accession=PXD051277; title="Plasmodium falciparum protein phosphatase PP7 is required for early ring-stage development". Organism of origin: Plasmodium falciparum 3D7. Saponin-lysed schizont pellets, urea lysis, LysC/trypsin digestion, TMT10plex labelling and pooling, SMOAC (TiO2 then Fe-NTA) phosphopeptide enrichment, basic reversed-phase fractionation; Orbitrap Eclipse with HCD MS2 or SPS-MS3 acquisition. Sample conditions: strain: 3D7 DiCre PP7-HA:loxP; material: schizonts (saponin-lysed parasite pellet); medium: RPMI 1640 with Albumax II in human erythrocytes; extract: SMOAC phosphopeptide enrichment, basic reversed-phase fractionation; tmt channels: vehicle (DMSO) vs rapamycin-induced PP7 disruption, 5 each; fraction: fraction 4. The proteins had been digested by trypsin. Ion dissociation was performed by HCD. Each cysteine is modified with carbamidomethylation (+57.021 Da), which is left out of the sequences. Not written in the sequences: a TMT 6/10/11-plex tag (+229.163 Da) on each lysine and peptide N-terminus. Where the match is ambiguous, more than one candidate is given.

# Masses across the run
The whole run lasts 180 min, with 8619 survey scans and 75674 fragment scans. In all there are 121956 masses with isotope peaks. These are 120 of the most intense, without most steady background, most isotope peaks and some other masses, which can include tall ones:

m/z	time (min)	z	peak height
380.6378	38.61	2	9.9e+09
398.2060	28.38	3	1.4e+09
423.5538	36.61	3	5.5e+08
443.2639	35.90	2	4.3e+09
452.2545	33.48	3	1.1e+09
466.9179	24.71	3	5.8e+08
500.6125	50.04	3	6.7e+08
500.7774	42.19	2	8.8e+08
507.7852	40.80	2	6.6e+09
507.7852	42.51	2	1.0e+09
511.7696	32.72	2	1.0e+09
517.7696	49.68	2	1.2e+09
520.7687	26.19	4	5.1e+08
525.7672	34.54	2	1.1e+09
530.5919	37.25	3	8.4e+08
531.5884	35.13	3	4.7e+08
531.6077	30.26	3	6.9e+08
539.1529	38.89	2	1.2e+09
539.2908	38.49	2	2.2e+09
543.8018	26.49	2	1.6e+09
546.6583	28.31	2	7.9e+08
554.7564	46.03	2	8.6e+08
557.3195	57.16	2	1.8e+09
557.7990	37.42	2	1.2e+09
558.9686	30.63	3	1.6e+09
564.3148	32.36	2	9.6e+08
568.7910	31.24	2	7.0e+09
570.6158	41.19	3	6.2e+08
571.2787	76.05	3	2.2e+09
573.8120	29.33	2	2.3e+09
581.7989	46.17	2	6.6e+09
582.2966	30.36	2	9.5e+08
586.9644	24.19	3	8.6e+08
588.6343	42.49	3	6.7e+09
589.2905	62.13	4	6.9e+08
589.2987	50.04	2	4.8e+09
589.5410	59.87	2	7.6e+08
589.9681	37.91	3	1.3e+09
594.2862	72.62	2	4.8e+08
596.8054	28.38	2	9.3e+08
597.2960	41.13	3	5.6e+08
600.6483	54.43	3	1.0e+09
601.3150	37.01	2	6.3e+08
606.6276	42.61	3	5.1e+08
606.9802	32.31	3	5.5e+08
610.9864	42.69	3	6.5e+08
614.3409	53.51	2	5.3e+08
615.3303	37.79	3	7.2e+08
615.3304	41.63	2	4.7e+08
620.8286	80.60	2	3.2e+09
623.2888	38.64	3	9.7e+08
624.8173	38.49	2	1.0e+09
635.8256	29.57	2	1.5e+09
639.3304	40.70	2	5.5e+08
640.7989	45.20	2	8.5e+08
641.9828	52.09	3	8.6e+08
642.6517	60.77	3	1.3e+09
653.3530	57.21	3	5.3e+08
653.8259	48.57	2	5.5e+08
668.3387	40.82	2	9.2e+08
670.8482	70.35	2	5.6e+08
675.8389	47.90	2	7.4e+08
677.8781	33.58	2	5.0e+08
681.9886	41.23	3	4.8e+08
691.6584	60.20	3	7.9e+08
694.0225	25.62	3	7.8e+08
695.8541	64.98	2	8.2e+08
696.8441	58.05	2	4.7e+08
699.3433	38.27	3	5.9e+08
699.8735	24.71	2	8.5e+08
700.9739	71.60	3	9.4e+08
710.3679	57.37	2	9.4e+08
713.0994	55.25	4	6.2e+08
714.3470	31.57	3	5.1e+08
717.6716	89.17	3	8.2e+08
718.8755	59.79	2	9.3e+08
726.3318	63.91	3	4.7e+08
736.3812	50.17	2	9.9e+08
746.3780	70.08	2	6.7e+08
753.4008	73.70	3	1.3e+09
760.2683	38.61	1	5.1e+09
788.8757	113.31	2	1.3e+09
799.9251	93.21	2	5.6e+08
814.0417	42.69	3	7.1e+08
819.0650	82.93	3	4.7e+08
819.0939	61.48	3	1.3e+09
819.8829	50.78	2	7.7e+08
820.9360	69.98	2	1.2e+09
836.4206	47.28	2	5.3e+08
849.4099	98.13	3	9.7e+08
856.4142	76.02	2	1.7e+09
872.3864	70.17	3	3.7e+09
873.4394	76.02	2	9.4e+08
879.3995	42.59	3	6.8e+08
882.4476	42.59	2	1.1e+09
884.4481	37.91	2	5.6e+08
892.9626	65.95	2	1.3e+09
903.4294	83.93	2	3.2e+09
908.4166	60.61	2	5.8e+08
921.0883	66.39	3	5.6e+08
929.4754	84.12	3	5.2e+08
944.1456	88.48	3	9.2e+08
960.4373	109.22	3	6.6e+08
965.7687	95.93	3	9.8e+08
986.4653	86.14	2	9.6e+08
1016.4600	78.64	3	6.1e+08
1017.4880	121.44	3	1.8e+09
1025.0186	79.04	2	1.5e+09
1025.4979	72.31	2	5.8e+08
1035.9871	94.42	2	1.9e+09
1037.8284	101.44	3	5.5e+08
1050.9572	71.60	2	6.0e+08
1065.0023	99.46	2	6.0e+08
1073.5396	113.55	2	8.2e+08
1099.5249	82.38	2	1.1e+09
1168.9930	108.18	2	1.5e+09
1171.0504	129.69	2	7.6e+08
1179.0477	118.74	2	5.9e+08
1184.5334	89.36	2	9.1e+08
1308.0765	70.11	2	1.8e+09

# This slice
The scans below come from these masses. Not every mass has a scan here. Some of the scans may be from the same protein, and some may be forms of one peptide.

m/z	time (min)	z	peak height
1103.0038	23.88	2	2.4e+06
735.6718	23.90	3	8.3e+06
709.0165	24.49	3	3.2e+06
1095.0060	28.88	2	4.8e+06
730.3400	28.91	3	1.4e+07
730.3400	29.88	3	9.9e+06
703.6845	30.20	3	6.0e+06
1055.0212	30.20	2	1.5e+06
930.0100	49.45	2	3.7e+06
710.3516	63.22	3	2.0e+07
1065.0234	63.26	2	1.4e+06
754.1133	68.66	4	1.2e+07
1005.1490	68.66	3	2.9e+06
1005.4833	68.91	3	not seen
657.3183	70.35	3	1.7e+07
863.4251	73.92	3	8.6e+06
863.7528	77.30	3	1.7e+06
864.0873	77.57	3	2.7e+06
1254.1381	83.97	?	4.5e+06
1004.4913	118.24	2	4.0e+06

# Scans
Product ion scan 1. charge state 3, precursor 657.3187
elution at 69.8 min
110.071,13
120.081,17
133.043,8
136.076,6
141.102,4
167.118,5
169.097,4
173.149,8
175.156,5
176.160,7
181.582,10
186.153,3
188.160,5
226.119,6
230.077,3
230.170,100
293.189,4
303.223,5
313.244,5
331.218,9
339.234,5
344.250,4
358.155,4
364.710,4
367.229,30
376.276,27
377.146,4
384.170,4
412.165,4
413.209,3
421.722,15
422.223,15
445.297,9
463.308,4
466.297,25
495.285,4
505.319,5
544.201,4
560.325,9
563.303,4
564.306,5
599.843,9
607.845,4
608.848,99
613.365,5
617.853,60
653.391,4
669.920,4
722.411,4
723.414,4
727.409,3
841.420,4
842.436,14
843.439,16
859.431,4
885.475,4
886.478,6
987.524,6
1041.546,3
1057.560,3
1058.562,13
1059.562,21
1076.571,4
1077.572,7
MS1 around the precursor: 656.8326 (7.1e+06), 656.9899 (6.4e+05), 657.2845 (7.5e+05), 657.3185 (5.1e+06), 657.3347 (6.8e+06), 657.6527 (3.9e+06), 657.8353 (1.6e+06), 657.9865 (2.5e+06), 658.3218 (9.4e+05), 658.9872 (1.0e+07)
Top hit: HVFNDLENNDS(ph)K
ID confidence: 99%
Runners-up: none found
What each peak is: H immonium 110.071, F immonium 120.081, cleaved tag 230.170, a1 339.234, b1 367.229, y1 376.276, internal FND 377.146, b5-NH3 2+ 413.209, b5 2+ 421.722, b5 2+ iso1 422.223, y2-H3PO4 445.297, b2 466.297, y3-H3PO4 560.325, b3 613.365, b4 727.409, b5 842.436

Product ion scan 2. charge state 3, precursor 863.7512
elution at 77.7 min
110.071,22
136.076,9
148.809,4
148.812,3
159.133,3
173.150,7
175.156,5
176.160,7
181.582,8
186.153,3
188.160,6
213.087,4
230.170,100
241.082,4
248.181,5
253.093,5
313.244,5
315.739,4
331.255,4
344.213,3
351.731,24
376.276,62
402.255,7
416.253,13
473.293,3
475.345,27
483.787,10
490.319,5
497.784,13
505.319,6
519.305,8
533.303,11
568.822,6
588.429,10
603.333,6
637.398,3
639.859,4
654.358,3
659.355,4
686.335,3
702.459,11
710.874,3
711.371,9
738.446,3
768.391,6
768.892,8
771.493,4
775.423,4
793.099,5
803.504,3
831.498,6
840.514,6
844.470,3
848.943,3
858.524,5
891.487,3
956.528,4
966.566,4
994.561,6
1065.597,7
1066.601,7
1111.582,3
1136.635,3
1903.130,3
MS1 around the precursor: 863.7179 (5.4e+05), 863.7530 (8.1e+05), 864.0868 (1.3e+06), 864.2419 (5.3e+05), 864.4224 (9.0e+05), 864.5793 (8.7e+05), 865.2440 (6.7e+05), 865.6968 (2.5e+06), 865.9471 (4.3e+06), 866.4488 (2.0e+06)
Top hit: KDEYAAS(ph)TNNSS(ph)NLVK via the M+1 peak
ID confidence: 55%
Runners-up: KDEYAAS(ph)TNNS(ph)SNLVK via the M+1 peak (confidence 10%); KDEYAAS(ph)T(ph)N(deam)NSSNLVK (confidence 5%); another sequence or form (confidence 30%)
What each peak is, assuming the first: Y immonium 136.076, cleaved tag 230.170, b2 2+ 351.731, y1 376.276, b3 2+ 416.253, y2 475.345, b4 2+ 497.784, b5 2+ 533.303, b6 2+ 568.822, y3 588.429, b7-H3PO4 2+ 603.333, b2 702.459, b9-H3PO4 2+ 710.874, b9-H3PO4 2+ iso1 711.371, y5-H3PO4 771.493, a3 803.504, b3 831.498, y6-H3PO4 858.524, a4 966.566, b4 994.561, b5 1065.597, b5 iso1 1066.601, b6 1136.635

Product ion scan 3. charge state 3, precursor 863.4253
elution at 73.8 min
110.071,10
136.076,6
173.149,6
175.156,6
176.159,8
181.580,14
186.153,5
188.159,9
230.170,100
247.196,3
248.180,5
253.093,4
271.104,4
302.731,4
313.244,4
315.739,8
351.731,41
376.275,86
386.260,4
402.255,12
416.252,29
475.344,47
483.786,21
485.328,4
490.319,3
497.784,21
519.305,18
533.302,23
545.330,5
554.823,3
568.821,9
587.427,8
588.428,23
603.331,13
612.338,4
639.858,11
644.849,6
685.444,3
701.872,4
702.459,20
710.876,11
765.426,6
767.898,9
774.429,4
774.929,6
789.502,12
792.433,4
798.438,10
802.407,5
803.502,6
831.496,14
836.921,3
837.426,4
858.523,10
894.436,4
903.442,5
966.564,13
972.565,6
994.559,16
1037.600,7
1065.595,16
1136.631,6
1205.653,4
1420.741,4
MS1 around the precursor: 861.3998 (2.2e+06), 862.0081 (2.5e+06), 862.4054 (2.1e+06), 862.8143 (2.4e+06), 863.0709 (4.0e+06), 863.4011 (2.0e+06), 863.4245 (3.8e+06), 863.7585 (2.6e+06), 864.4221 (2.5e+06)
Top hit: KDEYAAS(ph)TNNS(ph)SNLVK
ID confidence: 85%
Runners-up: KDEYAAST(ph)NNS(ph)SNLVK (confidence 10%)
The doubt is over which residue is modified.
What each peak is, assuming the first: Y immonium 136.076, cleaved tag 230.170, b2 2+ 351.731, y1 376.275, b3 2+ 416.252, y2 475.344, b4 2+ 497.784, b5 2+ 533.302, b6 2+ 568.821, b1 587.427, y3 588.428, b7-H3PO4 2+ 603.331, y4-NH3 685.444, b2 702.459, b9-H3PO4 2+ 710.876, b10-H3PO4 2+ 767.898, y5 789.502, a3 803.502, b3 831.496, y6-H3PO4 858.523, a4 966.564, y7-H3PO4 972.565, b4 994.559, a5 1037.600, b5 1065.595, b6 1136.631, b7-H3PO4 1205.653, b9-H3PO4 1420.741

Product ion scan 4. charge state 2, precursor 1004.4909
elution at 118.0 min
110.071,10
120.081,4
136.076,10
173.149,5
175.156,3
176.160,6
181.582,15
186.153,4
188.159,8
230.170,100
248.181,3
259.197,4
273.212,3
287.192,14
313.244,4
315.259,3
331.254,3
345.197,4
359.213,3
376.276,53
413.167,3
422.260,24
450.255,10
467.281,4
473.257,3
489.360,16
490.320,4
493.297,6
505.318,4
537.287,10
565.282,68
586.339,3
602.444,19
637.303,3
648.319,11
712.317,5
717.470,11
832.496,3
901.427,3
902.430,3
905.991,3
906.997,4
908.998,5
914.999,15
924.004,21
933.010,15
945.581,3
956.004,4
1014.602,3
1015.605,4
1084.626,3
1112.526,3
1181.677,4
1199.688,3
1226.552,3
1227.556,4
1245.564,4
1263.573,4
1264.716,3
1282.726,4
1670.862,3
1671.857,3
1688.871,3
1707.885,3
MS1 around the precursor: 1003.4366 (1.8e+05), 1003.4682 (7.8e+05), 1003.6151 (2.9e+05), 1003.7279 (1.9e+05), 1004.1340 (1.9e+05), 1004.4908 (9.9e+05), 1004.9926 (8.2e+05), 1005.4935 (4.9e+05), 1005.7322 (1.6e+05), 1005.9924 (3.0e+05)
Top hit: GYDM(ox)PSS(ph)LDDLLK
ID confidence: 65%
Runners-up: GYDM(ox)PS(ph)SLDDLLK (confidence 30%)
The doubt is over which residue is modified.
What each peak is, assuming the first: Y immonium 136.076, cleaved tag 230.170, a1 259.197, b1 287.192, y1 376.276, a2 422.260, b2 450.255, y2 489.360, a3 537.287, b3 565.282, y3 602.444, b4-CH4SO 648.319, b4 712.317, y4 717.470, y5 832.496, y6 945.581, y7-H3PO4 1014.602, y7-H3PO4 iso1 1015.605

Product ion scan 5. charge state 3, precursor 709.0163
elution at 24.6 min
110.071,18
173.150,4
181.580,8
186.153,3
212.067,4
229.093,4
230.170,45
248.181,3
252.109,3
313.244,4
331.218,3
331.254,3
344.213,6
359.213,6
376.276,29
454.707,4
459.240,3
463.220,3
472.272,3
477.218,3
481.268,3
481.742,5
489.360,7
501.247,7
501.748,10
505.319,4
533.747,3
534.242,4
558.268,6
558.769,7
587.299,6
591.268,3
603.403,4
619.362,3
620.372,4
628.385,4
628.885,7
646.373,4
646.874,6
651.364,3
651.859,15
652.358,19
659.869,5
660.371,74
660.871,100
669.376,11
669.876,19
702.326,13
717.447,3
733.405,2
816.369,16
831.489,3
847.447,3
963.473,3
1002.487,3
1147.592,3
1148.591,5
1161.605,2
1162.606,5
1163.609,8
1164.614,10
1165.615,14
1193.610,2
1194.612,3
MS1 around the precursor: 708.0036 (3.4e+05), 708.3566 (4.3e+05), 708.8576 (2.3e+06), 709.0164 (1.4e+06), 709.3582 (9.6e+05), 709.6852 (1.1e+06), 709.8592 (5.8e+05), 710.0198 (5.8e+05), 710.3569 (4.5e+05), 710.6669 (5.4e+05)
Top hit: REM(ox)SSNDNVNNNEK
ID confidence: 90%
Runners-up: none found
What each peak is: cleaved tag 230.170, y1 376.276, y2 505.319, y3 619.362, y4 733.405, y5 847.447

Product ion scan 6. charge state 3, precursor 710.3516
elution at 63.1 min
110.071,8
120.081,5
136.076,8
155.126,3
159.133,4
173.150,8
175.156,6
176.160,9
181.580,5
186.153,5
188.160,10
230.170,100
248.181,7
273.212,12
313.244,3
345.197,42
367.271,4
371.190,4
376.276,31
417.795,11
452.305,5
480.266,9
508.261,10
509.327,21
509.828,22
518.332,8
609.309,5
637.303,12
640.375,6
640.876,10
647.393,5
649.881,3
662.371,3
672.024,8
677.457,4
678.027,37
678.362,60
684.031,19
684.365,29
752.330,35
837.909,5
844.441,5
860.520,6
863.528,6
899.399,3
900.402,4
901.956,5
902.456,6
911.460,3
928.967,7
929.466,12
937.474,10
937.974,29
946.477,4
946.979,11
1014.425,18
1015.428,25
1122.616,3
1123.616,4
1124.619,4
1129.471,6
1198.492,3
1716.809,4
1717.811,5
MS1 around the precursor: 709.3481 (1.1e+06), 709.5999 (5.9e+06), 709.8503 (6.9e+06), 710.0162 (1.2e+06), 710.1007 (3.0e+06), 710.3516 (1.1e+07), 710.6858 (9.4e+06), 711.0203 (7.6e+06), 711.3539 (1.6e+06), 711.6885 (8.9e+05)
Top hit: DYEDFDNS(ph)TKK
ID confidence: 95%
Runners-up: none found
What each peak is: F immonium 120.081, Y immonium 136.076, cleaved tag 230.170, b1 345.197, y2 2+ 367.271, y1 376.276, y3 2+ 417.795, y4-H3PO4 2+ 452.305, a2 480.266, b2 508.261, y5-H3PO4 2+ 509.327, y5-H3PO4 2+ iso1 509.828, a3 609.309, b3 637.303, y7-H3PO4 2+ 640.375, b4 752.330, b5 899.399, b6 1014.425

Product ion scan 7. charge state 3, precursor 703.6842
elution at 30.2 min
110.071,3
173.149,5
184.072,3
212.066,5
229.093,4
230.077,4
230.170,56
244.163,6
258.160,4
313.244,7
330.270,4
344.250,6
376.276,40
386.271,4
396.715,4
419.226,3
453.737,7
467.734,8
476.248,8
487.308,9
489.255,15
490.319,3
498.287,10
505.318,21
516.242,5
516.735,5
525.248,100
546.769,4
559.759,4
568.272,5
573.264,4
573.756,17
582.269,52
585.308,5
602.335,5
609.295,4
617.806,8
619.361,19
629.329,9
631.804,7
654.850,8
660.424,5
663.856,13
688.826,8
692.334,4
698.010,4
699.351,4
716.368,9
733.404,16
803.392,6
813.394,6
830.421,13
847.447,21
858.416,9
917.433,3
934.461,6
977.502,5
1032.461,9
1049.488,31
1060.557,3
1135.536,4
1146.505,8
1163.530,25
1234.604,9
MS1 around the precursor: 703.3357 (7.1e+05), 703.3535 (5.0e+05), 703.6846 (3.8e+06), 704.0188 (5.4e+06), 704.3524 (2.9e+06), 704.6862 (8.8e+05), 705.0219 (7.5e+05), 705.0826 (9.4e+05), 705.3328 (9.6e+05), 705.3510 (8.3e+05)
Against scan 5, the neutral mass is about 16.00 Da lighter. Recurring here: scan 5's y1, y2, y3, y4 and y5.
Top hit: REMSSNDNVNNNEK
ID confidence: 99%
Runners-up: none found
What each peak is: internal NN 229.093, internal ND 230.077, cleaved tag 230.170, b2 2+ 258.160, y1 376.276, b1 386.271, b6 2+ 467.734, y2-H2O 487.308, b2-NH3 498.287, y2 505.318, b7-H2O 2+ 516.242, b7-NH3 2+ 516.735, b7 2+ 525.248, b8-H2O 2+ 573.264, b8-NH3 2+ 573.756, b8 2+ 582.269, y3-NH3 602.335, y3 619.361, b3-NH3 629.329, b9 2+ 631.804, b10 2+ 688.826, parent-NH3 3+ 698.010, y4 733.404, b5-NH3 803.392, y5-NH3 830.421, y5 847.447, b6-NH3 917.433, b6 934.461, b7-NH3 1032.461, b7 1049.488, y7 1060.557, a8 1135.536, b8-NH3 1146.505, b8 1163.530

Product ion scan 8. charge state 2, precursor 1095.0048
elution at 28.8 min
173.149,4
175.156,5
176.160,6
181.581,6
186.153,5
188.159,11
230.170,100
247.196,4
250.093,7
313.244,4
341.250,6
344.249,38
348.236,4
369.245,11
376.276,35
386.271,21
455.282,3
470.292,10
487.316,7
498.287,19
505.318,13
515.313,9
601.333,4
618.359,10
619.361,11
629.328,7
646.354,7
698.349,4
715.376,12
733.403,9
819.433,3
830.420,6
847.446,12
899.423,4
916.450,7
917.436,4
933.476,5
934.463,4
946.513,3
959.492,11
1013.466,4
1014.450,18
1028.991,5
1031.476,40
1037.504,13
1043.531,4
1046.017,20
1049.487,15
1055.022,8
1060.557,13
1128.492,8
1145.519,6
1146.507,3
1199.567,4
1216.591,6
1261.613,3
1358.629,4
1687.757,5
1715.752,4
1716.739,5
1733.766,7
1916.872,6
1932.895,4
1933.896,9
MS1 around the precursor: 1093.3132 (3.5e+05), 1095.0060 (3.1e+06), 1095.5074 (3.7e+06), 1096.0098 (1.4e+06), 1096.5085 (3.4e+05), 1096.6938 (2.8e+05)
Against scan 7, the neutral mass is about 79.96 Da heavier. The peaks in common include that scan's b1, y1, y2, y3, y4, y5 and y7.
Top hit: REMS(ph)SNDNVNNNEK
ID confidence: 90%
Runners-up: REMSS(ph)NDNVNNNEK (confidence 10%)
The doubt is over which residue is modified.
What each peak is, assuming the first: cleaved tag 230.170, y1 376.276, b1 386.271, a2 487.316, b2-NH3 498.287, y2 505.318, b2 515.313, a3 618.359, y3 619.361, b3-NH3 629.328, b3 646.354, b4-H3PO4 715.376, y4 733.403, y5-NH3 830.420, y5 847.446, b6-H3PO4 916.450, y6 946.513, b7-H3PO4 1031.476, y7-NH3 1043.531, parent-H3PO4 2+ 1046.017, y7 1060.557, b8-H3PO4 1145.519, b10-H3PO4 1358.629, b13-H3PO4 1715.752

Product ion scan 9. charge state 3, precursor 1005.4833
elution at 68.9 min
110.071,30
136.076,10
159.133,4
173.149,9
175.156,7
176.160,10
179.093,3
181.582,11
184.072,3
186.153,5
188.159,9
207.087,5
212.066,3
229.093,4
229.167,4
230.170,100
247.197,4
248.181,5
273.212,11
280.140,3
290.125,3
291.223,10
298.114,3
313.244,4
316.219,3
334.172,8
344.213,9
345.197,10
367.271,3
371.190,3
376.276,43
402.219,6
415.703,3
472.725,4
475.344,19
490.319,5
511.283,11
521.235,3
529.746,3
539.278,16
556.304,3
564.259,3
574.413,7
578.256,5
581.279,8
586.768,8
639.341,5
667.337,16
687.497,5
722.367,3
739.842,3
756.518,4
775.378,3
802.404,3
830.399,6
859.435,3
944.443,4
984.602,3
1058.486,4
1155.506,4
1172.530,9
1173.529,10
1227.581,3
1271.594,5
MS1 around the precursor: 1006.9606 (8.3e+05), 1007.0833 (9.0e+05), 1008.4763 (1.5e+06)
Top hit: DGHQYNNNVHS(ph)TVGVNNS(ph)LVVK via the M+1 peak
ID confidence: 60%
Runners-up: DGHQYNNNVHST(ph)VGVNNS(ph)LVVK via the M+1 peak (confidence 40%)
The doubt is over which residue is modified.
What each peak is, assuming the first: H immonium 110.071, Y immonium 136.076, internal NN 229.093, cleaved tag 230.170, b4 2+ 334.172, b1 345.197, y1 376.276, b2 402.219, b5 2+ 415.703, b6 2+ 472.725, y2 475.344, a3 511.283, b7-NH3 2+ 521.235, b7 2+ 529.746, b3 539.278, y3 574.413, b8-NH3 2+ 578.256, b8 2+ 586.768, a4 639.341, b4 667.337, y4 687.497, y5-H3PO4 756.518, a5 802.404, b5 830.399, b6 944.443, y7-H3PO4 984.602, b7 1058.486, b8-NH3 1155.506, b8 1172.530, b8 iso1 1173.529, b9 1271.594

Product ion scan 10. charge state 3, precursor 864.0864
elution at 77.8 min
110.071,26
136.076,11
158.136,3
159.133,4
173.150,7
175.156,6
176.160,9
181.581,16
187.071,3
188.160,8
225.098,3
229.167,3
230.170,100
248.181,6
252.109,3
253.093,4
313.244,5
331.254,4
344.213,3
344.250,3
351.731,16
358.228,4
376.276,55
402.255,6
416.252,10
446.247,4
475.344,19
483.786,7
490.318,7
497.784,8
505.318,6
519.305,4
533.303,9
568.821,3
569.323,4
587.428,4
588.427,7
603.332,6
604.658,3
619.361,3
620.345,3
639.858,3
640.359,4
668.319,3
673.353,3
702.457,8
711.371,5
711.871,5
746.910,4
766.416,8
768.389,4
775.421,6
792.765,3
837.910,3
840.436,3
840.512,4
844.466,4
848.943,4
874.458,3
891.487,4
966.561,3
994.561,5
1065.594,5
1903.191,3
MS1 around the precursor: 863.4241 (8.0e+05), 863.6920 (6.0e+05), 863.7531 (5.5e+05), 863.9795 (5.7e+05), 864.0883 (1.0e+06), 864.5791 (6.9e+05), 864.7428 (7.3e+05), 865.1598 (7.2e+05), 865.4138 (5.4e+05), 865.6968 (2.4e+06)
Top hit: KDEYAAS(ph)T(ph)N(deam)NSSNLVK via the M+1 peak
ID confidence: 30%
Runners-up: KDEYAAS(ph)T(ph)NNSSN(deam)LVK via the M+1 peak (confidence 30%); KDEYAAS(ph)T(ph)NN(deam)SSNLVK via the M+1 peak (confidence 15%); another sequence or form (confidence 25%)
What each peak is, assuming the first: Y immonium 136.076, cleaved tag 230.170, b2 2+ 351.731, y1 376.276, b3 2+ 416.252, y2 475.344, b4 2+ 497.784, b5 2+ 533.303, b6 2+ 568.821, b6 2+ iso1 569.323, b1 587.428, y3 588.427, b7-H3PO4 2+ 603.332, b2 702.457, a4 966.561, b4 994.561, b5 1065.594

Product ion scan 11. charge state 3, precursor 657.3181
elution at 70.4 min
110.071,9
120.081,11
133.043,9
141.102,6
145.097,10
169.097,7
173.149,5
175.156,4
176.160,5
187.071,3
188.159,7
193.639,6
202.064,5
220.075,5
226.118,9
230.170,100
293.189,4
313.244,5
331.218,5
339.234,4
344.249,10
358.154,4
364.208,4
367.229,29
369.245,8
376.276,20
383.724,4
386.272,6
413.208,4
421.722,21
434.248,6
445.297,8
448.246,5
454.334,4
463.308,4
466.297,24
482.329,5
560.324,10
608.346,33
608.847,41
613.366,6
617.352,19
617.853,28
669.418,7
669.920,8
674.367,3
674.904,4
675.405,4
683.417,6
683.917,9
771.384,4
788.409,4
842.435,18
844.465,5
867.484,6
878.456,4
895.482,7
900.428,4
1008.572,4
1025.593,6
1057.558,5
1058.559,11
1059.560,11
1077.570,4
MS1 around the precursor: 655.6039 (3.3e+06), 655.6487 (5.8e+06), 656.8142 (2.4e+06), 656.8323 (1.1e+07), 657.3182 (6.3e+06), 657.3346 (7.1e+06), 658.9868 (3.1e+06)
Same precursor as scan 1. Shared peaks include scan 1's b1, b2, b3, b5, b5 2+ and y1.
Top hit: HVFNDLENNDS(ph)K
ID confidence: 99%
Runners-up: none found
What each peak is: H immonium 110.071, F immonium 120.081, cleaved tag 230.170, a1 339.234, b4 2+ 364.208, b1 367.229, y1 376.276, b5-NH3 2+ 413.208, b5 2+ 421.722, y2-H3PO4 445.297, b2 466.297, y3-H3PO4 560.324, b3 613.366, y4-H3PO4 674.367, y5-H3PO4 788.409, b5 842.435

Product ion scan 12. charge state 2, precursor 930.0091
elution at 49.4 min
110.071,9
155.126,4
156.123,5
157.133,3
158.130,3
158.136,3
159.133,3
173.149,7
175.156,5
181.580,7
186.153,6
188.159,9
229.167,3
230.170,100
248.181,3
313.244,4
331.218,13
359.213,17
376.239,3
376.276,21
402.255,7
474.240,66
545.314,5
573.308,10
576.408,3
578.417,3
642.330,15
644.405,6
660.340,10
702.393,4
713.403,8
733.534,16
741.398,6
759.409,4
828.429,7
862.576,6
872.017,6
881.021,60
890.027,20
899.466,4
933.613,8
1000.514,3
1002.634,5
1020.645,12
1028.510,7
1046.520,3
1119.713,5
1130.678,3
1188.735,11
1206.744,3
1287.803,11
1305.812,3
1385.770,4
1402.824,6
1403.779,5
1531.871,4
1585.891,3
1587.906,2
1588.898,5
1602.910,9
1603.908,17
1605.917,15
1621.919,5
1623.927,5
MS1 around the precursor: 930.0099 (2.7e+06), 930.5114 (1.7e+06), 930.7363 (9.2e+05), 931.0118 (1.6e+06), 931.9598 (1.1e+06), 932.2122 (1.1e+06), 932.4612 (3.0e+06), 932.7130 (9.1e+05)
Top hit: EDVSVS(ph)AEKK
ID confidence: 60%
Runners-up: EDVS(ph)VSAEKK (confidence 40%)
The doubt is over which residue is modified.
What each peak is, assuming the first: cleaved tag 230.170, a1 331.218, b1 359.213, y1 376.276, b2 474.240, a3 545.314, b3 573.308, b4-H2O 642.330, y8-H3PO4 2+ 644.405, b4 660.340, y2 733.534, b5-H2O 741.398, b5 759.409, b6-H3PO4 828.429, y3 862.576, parent-H3PO4 2+ 881.021, b7-H3PO4 899.466, y4 933.613, y5-H3PO4 1002.634, b8-H3PO4 1028.510, y7-H3PO4 1188.735, y8-H3PO4 1287.803, y8 1385.770, y9-H3PO4 1402.824

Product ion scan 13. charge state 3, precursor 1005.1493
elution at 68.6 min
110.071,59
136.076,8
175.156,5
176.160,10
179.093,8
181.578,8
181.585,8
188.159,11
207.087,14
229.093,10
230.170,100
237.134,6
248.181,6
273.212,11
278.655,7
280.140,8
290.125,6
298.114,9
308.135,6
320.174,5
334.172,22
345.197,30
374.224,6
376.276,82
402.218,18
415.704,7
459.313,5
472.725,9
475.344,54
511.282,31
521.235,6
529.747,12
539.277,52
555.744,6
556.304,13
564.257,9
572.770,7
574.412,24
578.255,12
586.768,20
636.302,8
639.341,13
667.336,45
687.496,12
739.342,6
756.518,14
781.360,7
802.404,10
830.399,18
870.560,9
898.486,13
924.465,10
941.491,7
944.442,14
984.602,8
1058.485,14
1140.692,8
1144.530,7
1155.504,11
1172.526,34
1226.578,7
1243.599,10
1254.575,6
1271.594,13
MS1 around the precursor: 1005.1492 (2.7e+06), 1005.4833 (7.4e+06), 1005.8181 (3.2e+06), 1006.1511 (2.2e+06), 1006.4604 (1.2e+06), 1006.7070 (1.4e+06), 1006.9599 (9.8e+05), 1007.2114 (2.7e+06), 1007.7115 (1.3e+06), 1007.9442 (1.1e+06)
Top hit: DGHQYNNNVHS(ph)TVGVNNS(ph)LVVK
ID confidence: 95%
Runners-up: none found
What each peak is: H immonium 110.071, Y immonium 136.076, internal NN 229.093, cleaved tag 230.170, internal VH 237.134, b4 2+ 334.172, b1 345.197, a2 374.224, y1 376.276, b2 402.218, b5 2+ 415.704, b6 2+ 472.725, y2 475.344, a3 511.282, b7-NH3 2+ 521.235, b7 2+ 529.747, b3 539.277, y3 574.412, b8-NH3 2+ 578.255, b8 2+ 586.768, b9 2+ 636.302, a4 639.341, b4 667.336, y4 687.496, b11-H3PO4 2+ 739.342, y5-H3PO4 756.518, a5 802.404, b5 830.399, y6-H3PO4 870.560, b6 944.442, y7-H3PO4 984.602, b7 1058.485, y9-H3PO4 1140.692, a8 1144.530, b8-NH3 1155.504, b8 1172.526, a9 1243.599, b9-NH3 1254.575, b9 1271.594

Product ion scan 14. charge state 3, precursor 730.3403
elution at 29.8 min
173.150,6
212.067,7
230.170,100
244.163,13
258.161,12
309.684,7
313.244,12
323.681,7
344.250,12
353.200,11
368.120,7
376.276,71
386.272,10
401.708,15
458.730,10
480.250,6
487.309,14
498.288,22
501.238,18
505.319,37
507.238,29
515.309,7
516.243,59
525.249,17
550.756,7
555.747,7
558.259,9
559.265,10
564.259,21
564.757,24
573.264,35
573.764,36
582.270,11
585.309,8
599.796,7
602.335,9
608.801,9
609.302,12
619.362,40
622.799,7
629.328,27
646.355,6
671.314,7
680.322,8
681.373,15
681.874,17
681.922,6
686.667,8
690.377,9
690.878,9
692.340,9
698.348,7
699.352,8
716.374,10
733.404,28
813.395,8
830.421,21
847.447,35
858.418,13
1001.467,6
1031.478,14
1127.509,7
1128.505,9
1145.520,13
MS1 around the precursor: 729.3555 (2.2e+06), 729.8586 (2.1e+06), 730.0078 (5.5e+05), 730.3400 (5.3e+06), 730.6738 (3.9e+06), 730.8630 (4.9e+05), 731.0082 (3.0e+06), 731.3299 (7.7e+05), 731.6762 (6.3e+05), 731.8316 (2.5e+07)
The same neutral mass as scan 8, in a different charge state. A modification may sit on another residue here, which would move the fragments between the two sites. Shared peaks include that scan's b1, b2, b3, y1, y2, y3, y4 and y5.
Top hit: REMSS(ph)NDNVNNNEK
ID confidence: 60%
Runners-up: REMS(ph)SNDNVNNNEK (confidence 40%)
The doubt is over which residue is modified.
What each peak is, assuming the first: cleaved tag 230.170, b2 2+ 258.161, b3 2+ 323.681, y1 376.276, b1 386.272, b5-H3PO4 2+ 401.708, b6-H3PO4 2+ 458.730, y2-H2O 487.309, b2-NH3 498.288, y2 505.319, b2 515.309, b7-H3PO4 2+ 516.243, b8-H3PO4 2+ 573.264, b8-H3PO4 2+ iso1 573.764, y3-NH3 602.335, y3 619.362, b9-H3PO4 2+ 622.799, b3-NH3 629.328, b3 646.355, y4 733.404, y5-NH3 830.421, y5 847.447, b7-H3PO4 1031.478, b8-H3PO4 1145.520

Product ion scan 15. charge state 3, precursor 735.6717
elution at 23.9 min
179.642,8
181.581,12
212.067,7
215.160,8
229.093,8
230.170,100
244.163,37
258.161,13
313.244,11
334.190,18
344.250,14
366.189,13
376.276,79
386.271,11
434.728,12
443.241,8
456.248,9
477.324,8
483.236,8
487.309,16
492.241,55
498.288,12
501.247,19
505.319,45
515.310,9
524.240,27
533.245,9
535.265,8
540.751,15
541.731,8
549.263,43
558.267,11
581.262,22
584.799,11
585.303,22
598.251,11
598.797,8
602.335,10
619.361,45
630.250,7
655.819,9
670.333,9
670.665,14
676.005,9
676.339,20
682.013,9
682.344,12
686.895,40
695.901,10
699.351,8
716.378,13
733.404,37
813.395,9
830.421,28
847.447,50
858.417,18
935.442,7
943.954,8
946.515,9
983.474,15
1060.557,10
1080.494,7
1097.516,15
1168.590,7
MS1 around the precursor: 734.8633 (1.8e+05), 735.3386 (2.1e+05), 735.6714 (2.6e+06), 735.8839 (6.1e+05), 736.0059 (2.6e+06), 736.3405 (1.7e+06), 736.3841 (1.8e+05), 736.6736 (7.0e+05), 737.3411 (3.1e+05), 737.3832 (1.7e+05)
Compared with scan 8, the neutral mass is about 16.00 Da heavier. Shared peaks include scan 8's b2, y1, y2, y3, y4, y5, y6 and y7.
Top hit: REM(ox)S(ph)SNDNVNNNEK
ID confidence: 95%
Runners-up: none found
What each peak is: cleaved tag 230.170, b2 2+ 258.161, b4-H3PO4 2+ 366.189, y1 376.276, b1 386.271, y2-H2O 487.309, b2-NH3 498.288, y2 505.319, b2 515.310, b7-H3PO4 2+ 524.240, b8-H3PO4 2+ 581.262, y3-NH3 602.335, y3 619.361, b8 2+ 630.250, y4-NH3 716.378, y4 733.404, y5-NH3 830.421, y5 847.447, y6 946.515, y7 1060.557

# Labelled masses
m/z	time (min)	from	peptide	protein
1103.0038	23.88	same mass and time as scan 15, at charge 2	REM(ox)S(ph)SNDNVNNNEK	Major facilitator superfamily-related transporter, putative (Q8II64)
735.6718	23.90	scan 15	REM(ox)S(ph)SNDNVNNNEK	Major facilitator superfamily-related transporter, putative (Q8II64)
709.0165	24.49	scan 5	REM(ox)SSNDNVNNNEK	Major facilitator superfamily-related transporter, putative (Q8II64)
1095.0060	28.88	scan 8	REMS(ph)SNDNVNNNEK (site uncertain)	Major facilitator superfamily-related transporter, putative (Q8II64)
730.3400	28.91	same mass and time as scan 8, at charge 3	REMS(ph)SNDNVNNNEK (site uncertain)	Major facilitator superfamily-related transporter, putative (Q8II64)
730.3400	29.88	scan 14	REMSS(ph)NDNVNNNEK (site uncertain)	Major facilitator superfamily-related transporter, putative (Q8II64)
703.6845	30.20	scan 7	REMSSNDNVNNNEK	Major facilitator superfamily-related transporter, putative (Q8II64)
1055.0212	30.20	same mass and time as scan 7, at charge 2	REMSSNDNVNNNEK	Major facilitator superfamily-related transporter, putative (Q8II64)
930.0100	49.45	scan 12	EDVSVS(ph)AEKK (site uncertain)	Major facilitator superfamily-related transporter, putative (Q8II64)
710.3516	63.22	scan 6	DYEDFDNS(ph)TKK	Major facilitator superfamily-related transporter, putative (Q8II64)
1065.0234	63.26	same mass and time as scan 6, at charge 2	DYEDFDNS(ph)TKK	Major facilitator superfamily-related transporter, putative (Q8II64)
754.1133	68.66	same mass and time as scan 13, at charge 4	DGHQYNNNVHS(ph)TVGVNNS(ph)LVVK	Major facilitator superfamily-related transporter, putative (Q8II64)
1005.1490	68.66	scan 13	DGHQYNNNVHS(ph)TVGVNNS(ph)LVVK	Major facilitator superfamily-related transporter, putative (Q8II64)
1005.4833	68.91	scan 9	DGHQYNNNVHS(ph)TVGVNNS(ph)LVVK via the M+1 peak (site uncertain)	Major facilitator superfamily-related transporter, putative (Q8II64)
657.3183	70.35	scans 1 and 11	HVFNDLENNDS(ph)K	Major facilitator superfamily-related transporter, putative (Q8II64)
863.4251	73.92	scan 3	KDEYAAS(ph)TNNS(ph)SNLVK (site uncertain)	Major facilitator superfamily-related transporter, putative (Q8II64)
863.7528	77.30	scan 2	KDEYAAS(ph)TNNSS(ph)NLVK via the M+1 peak (uncertain)	Major facilitator superfamily-related transporter, putative (Q8II64), if the peptide is right
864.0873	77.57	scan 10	KDEYAAS(ph)T(ph)N(deam)NSSNLVK via the M+1 peak (only a guess)	Major facilitator superfamily-related transporter, putative (Q8II64), if the peptide is right
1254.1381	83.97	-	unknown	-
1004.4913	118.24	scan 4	GYDM(ox)PSS(ph)LDDLLK (site uncertain)	Major facilitator superfamily-related transporter, putative (Q8II64)

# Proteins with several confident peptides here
- Scans 1, 3, 4, 5, 6, 7, 8, 9, 11, 12, 13, 14 and 15: 7 peptides of Major facilitator superfamily-related transporter, putative (PF3D7_1129900, Q8II64). These scans cover residues 17-26, 31-44, 56-68, 312-322, 331-352 and 373-400 of its 609 residues. Scans 2 and 10 may belong here too.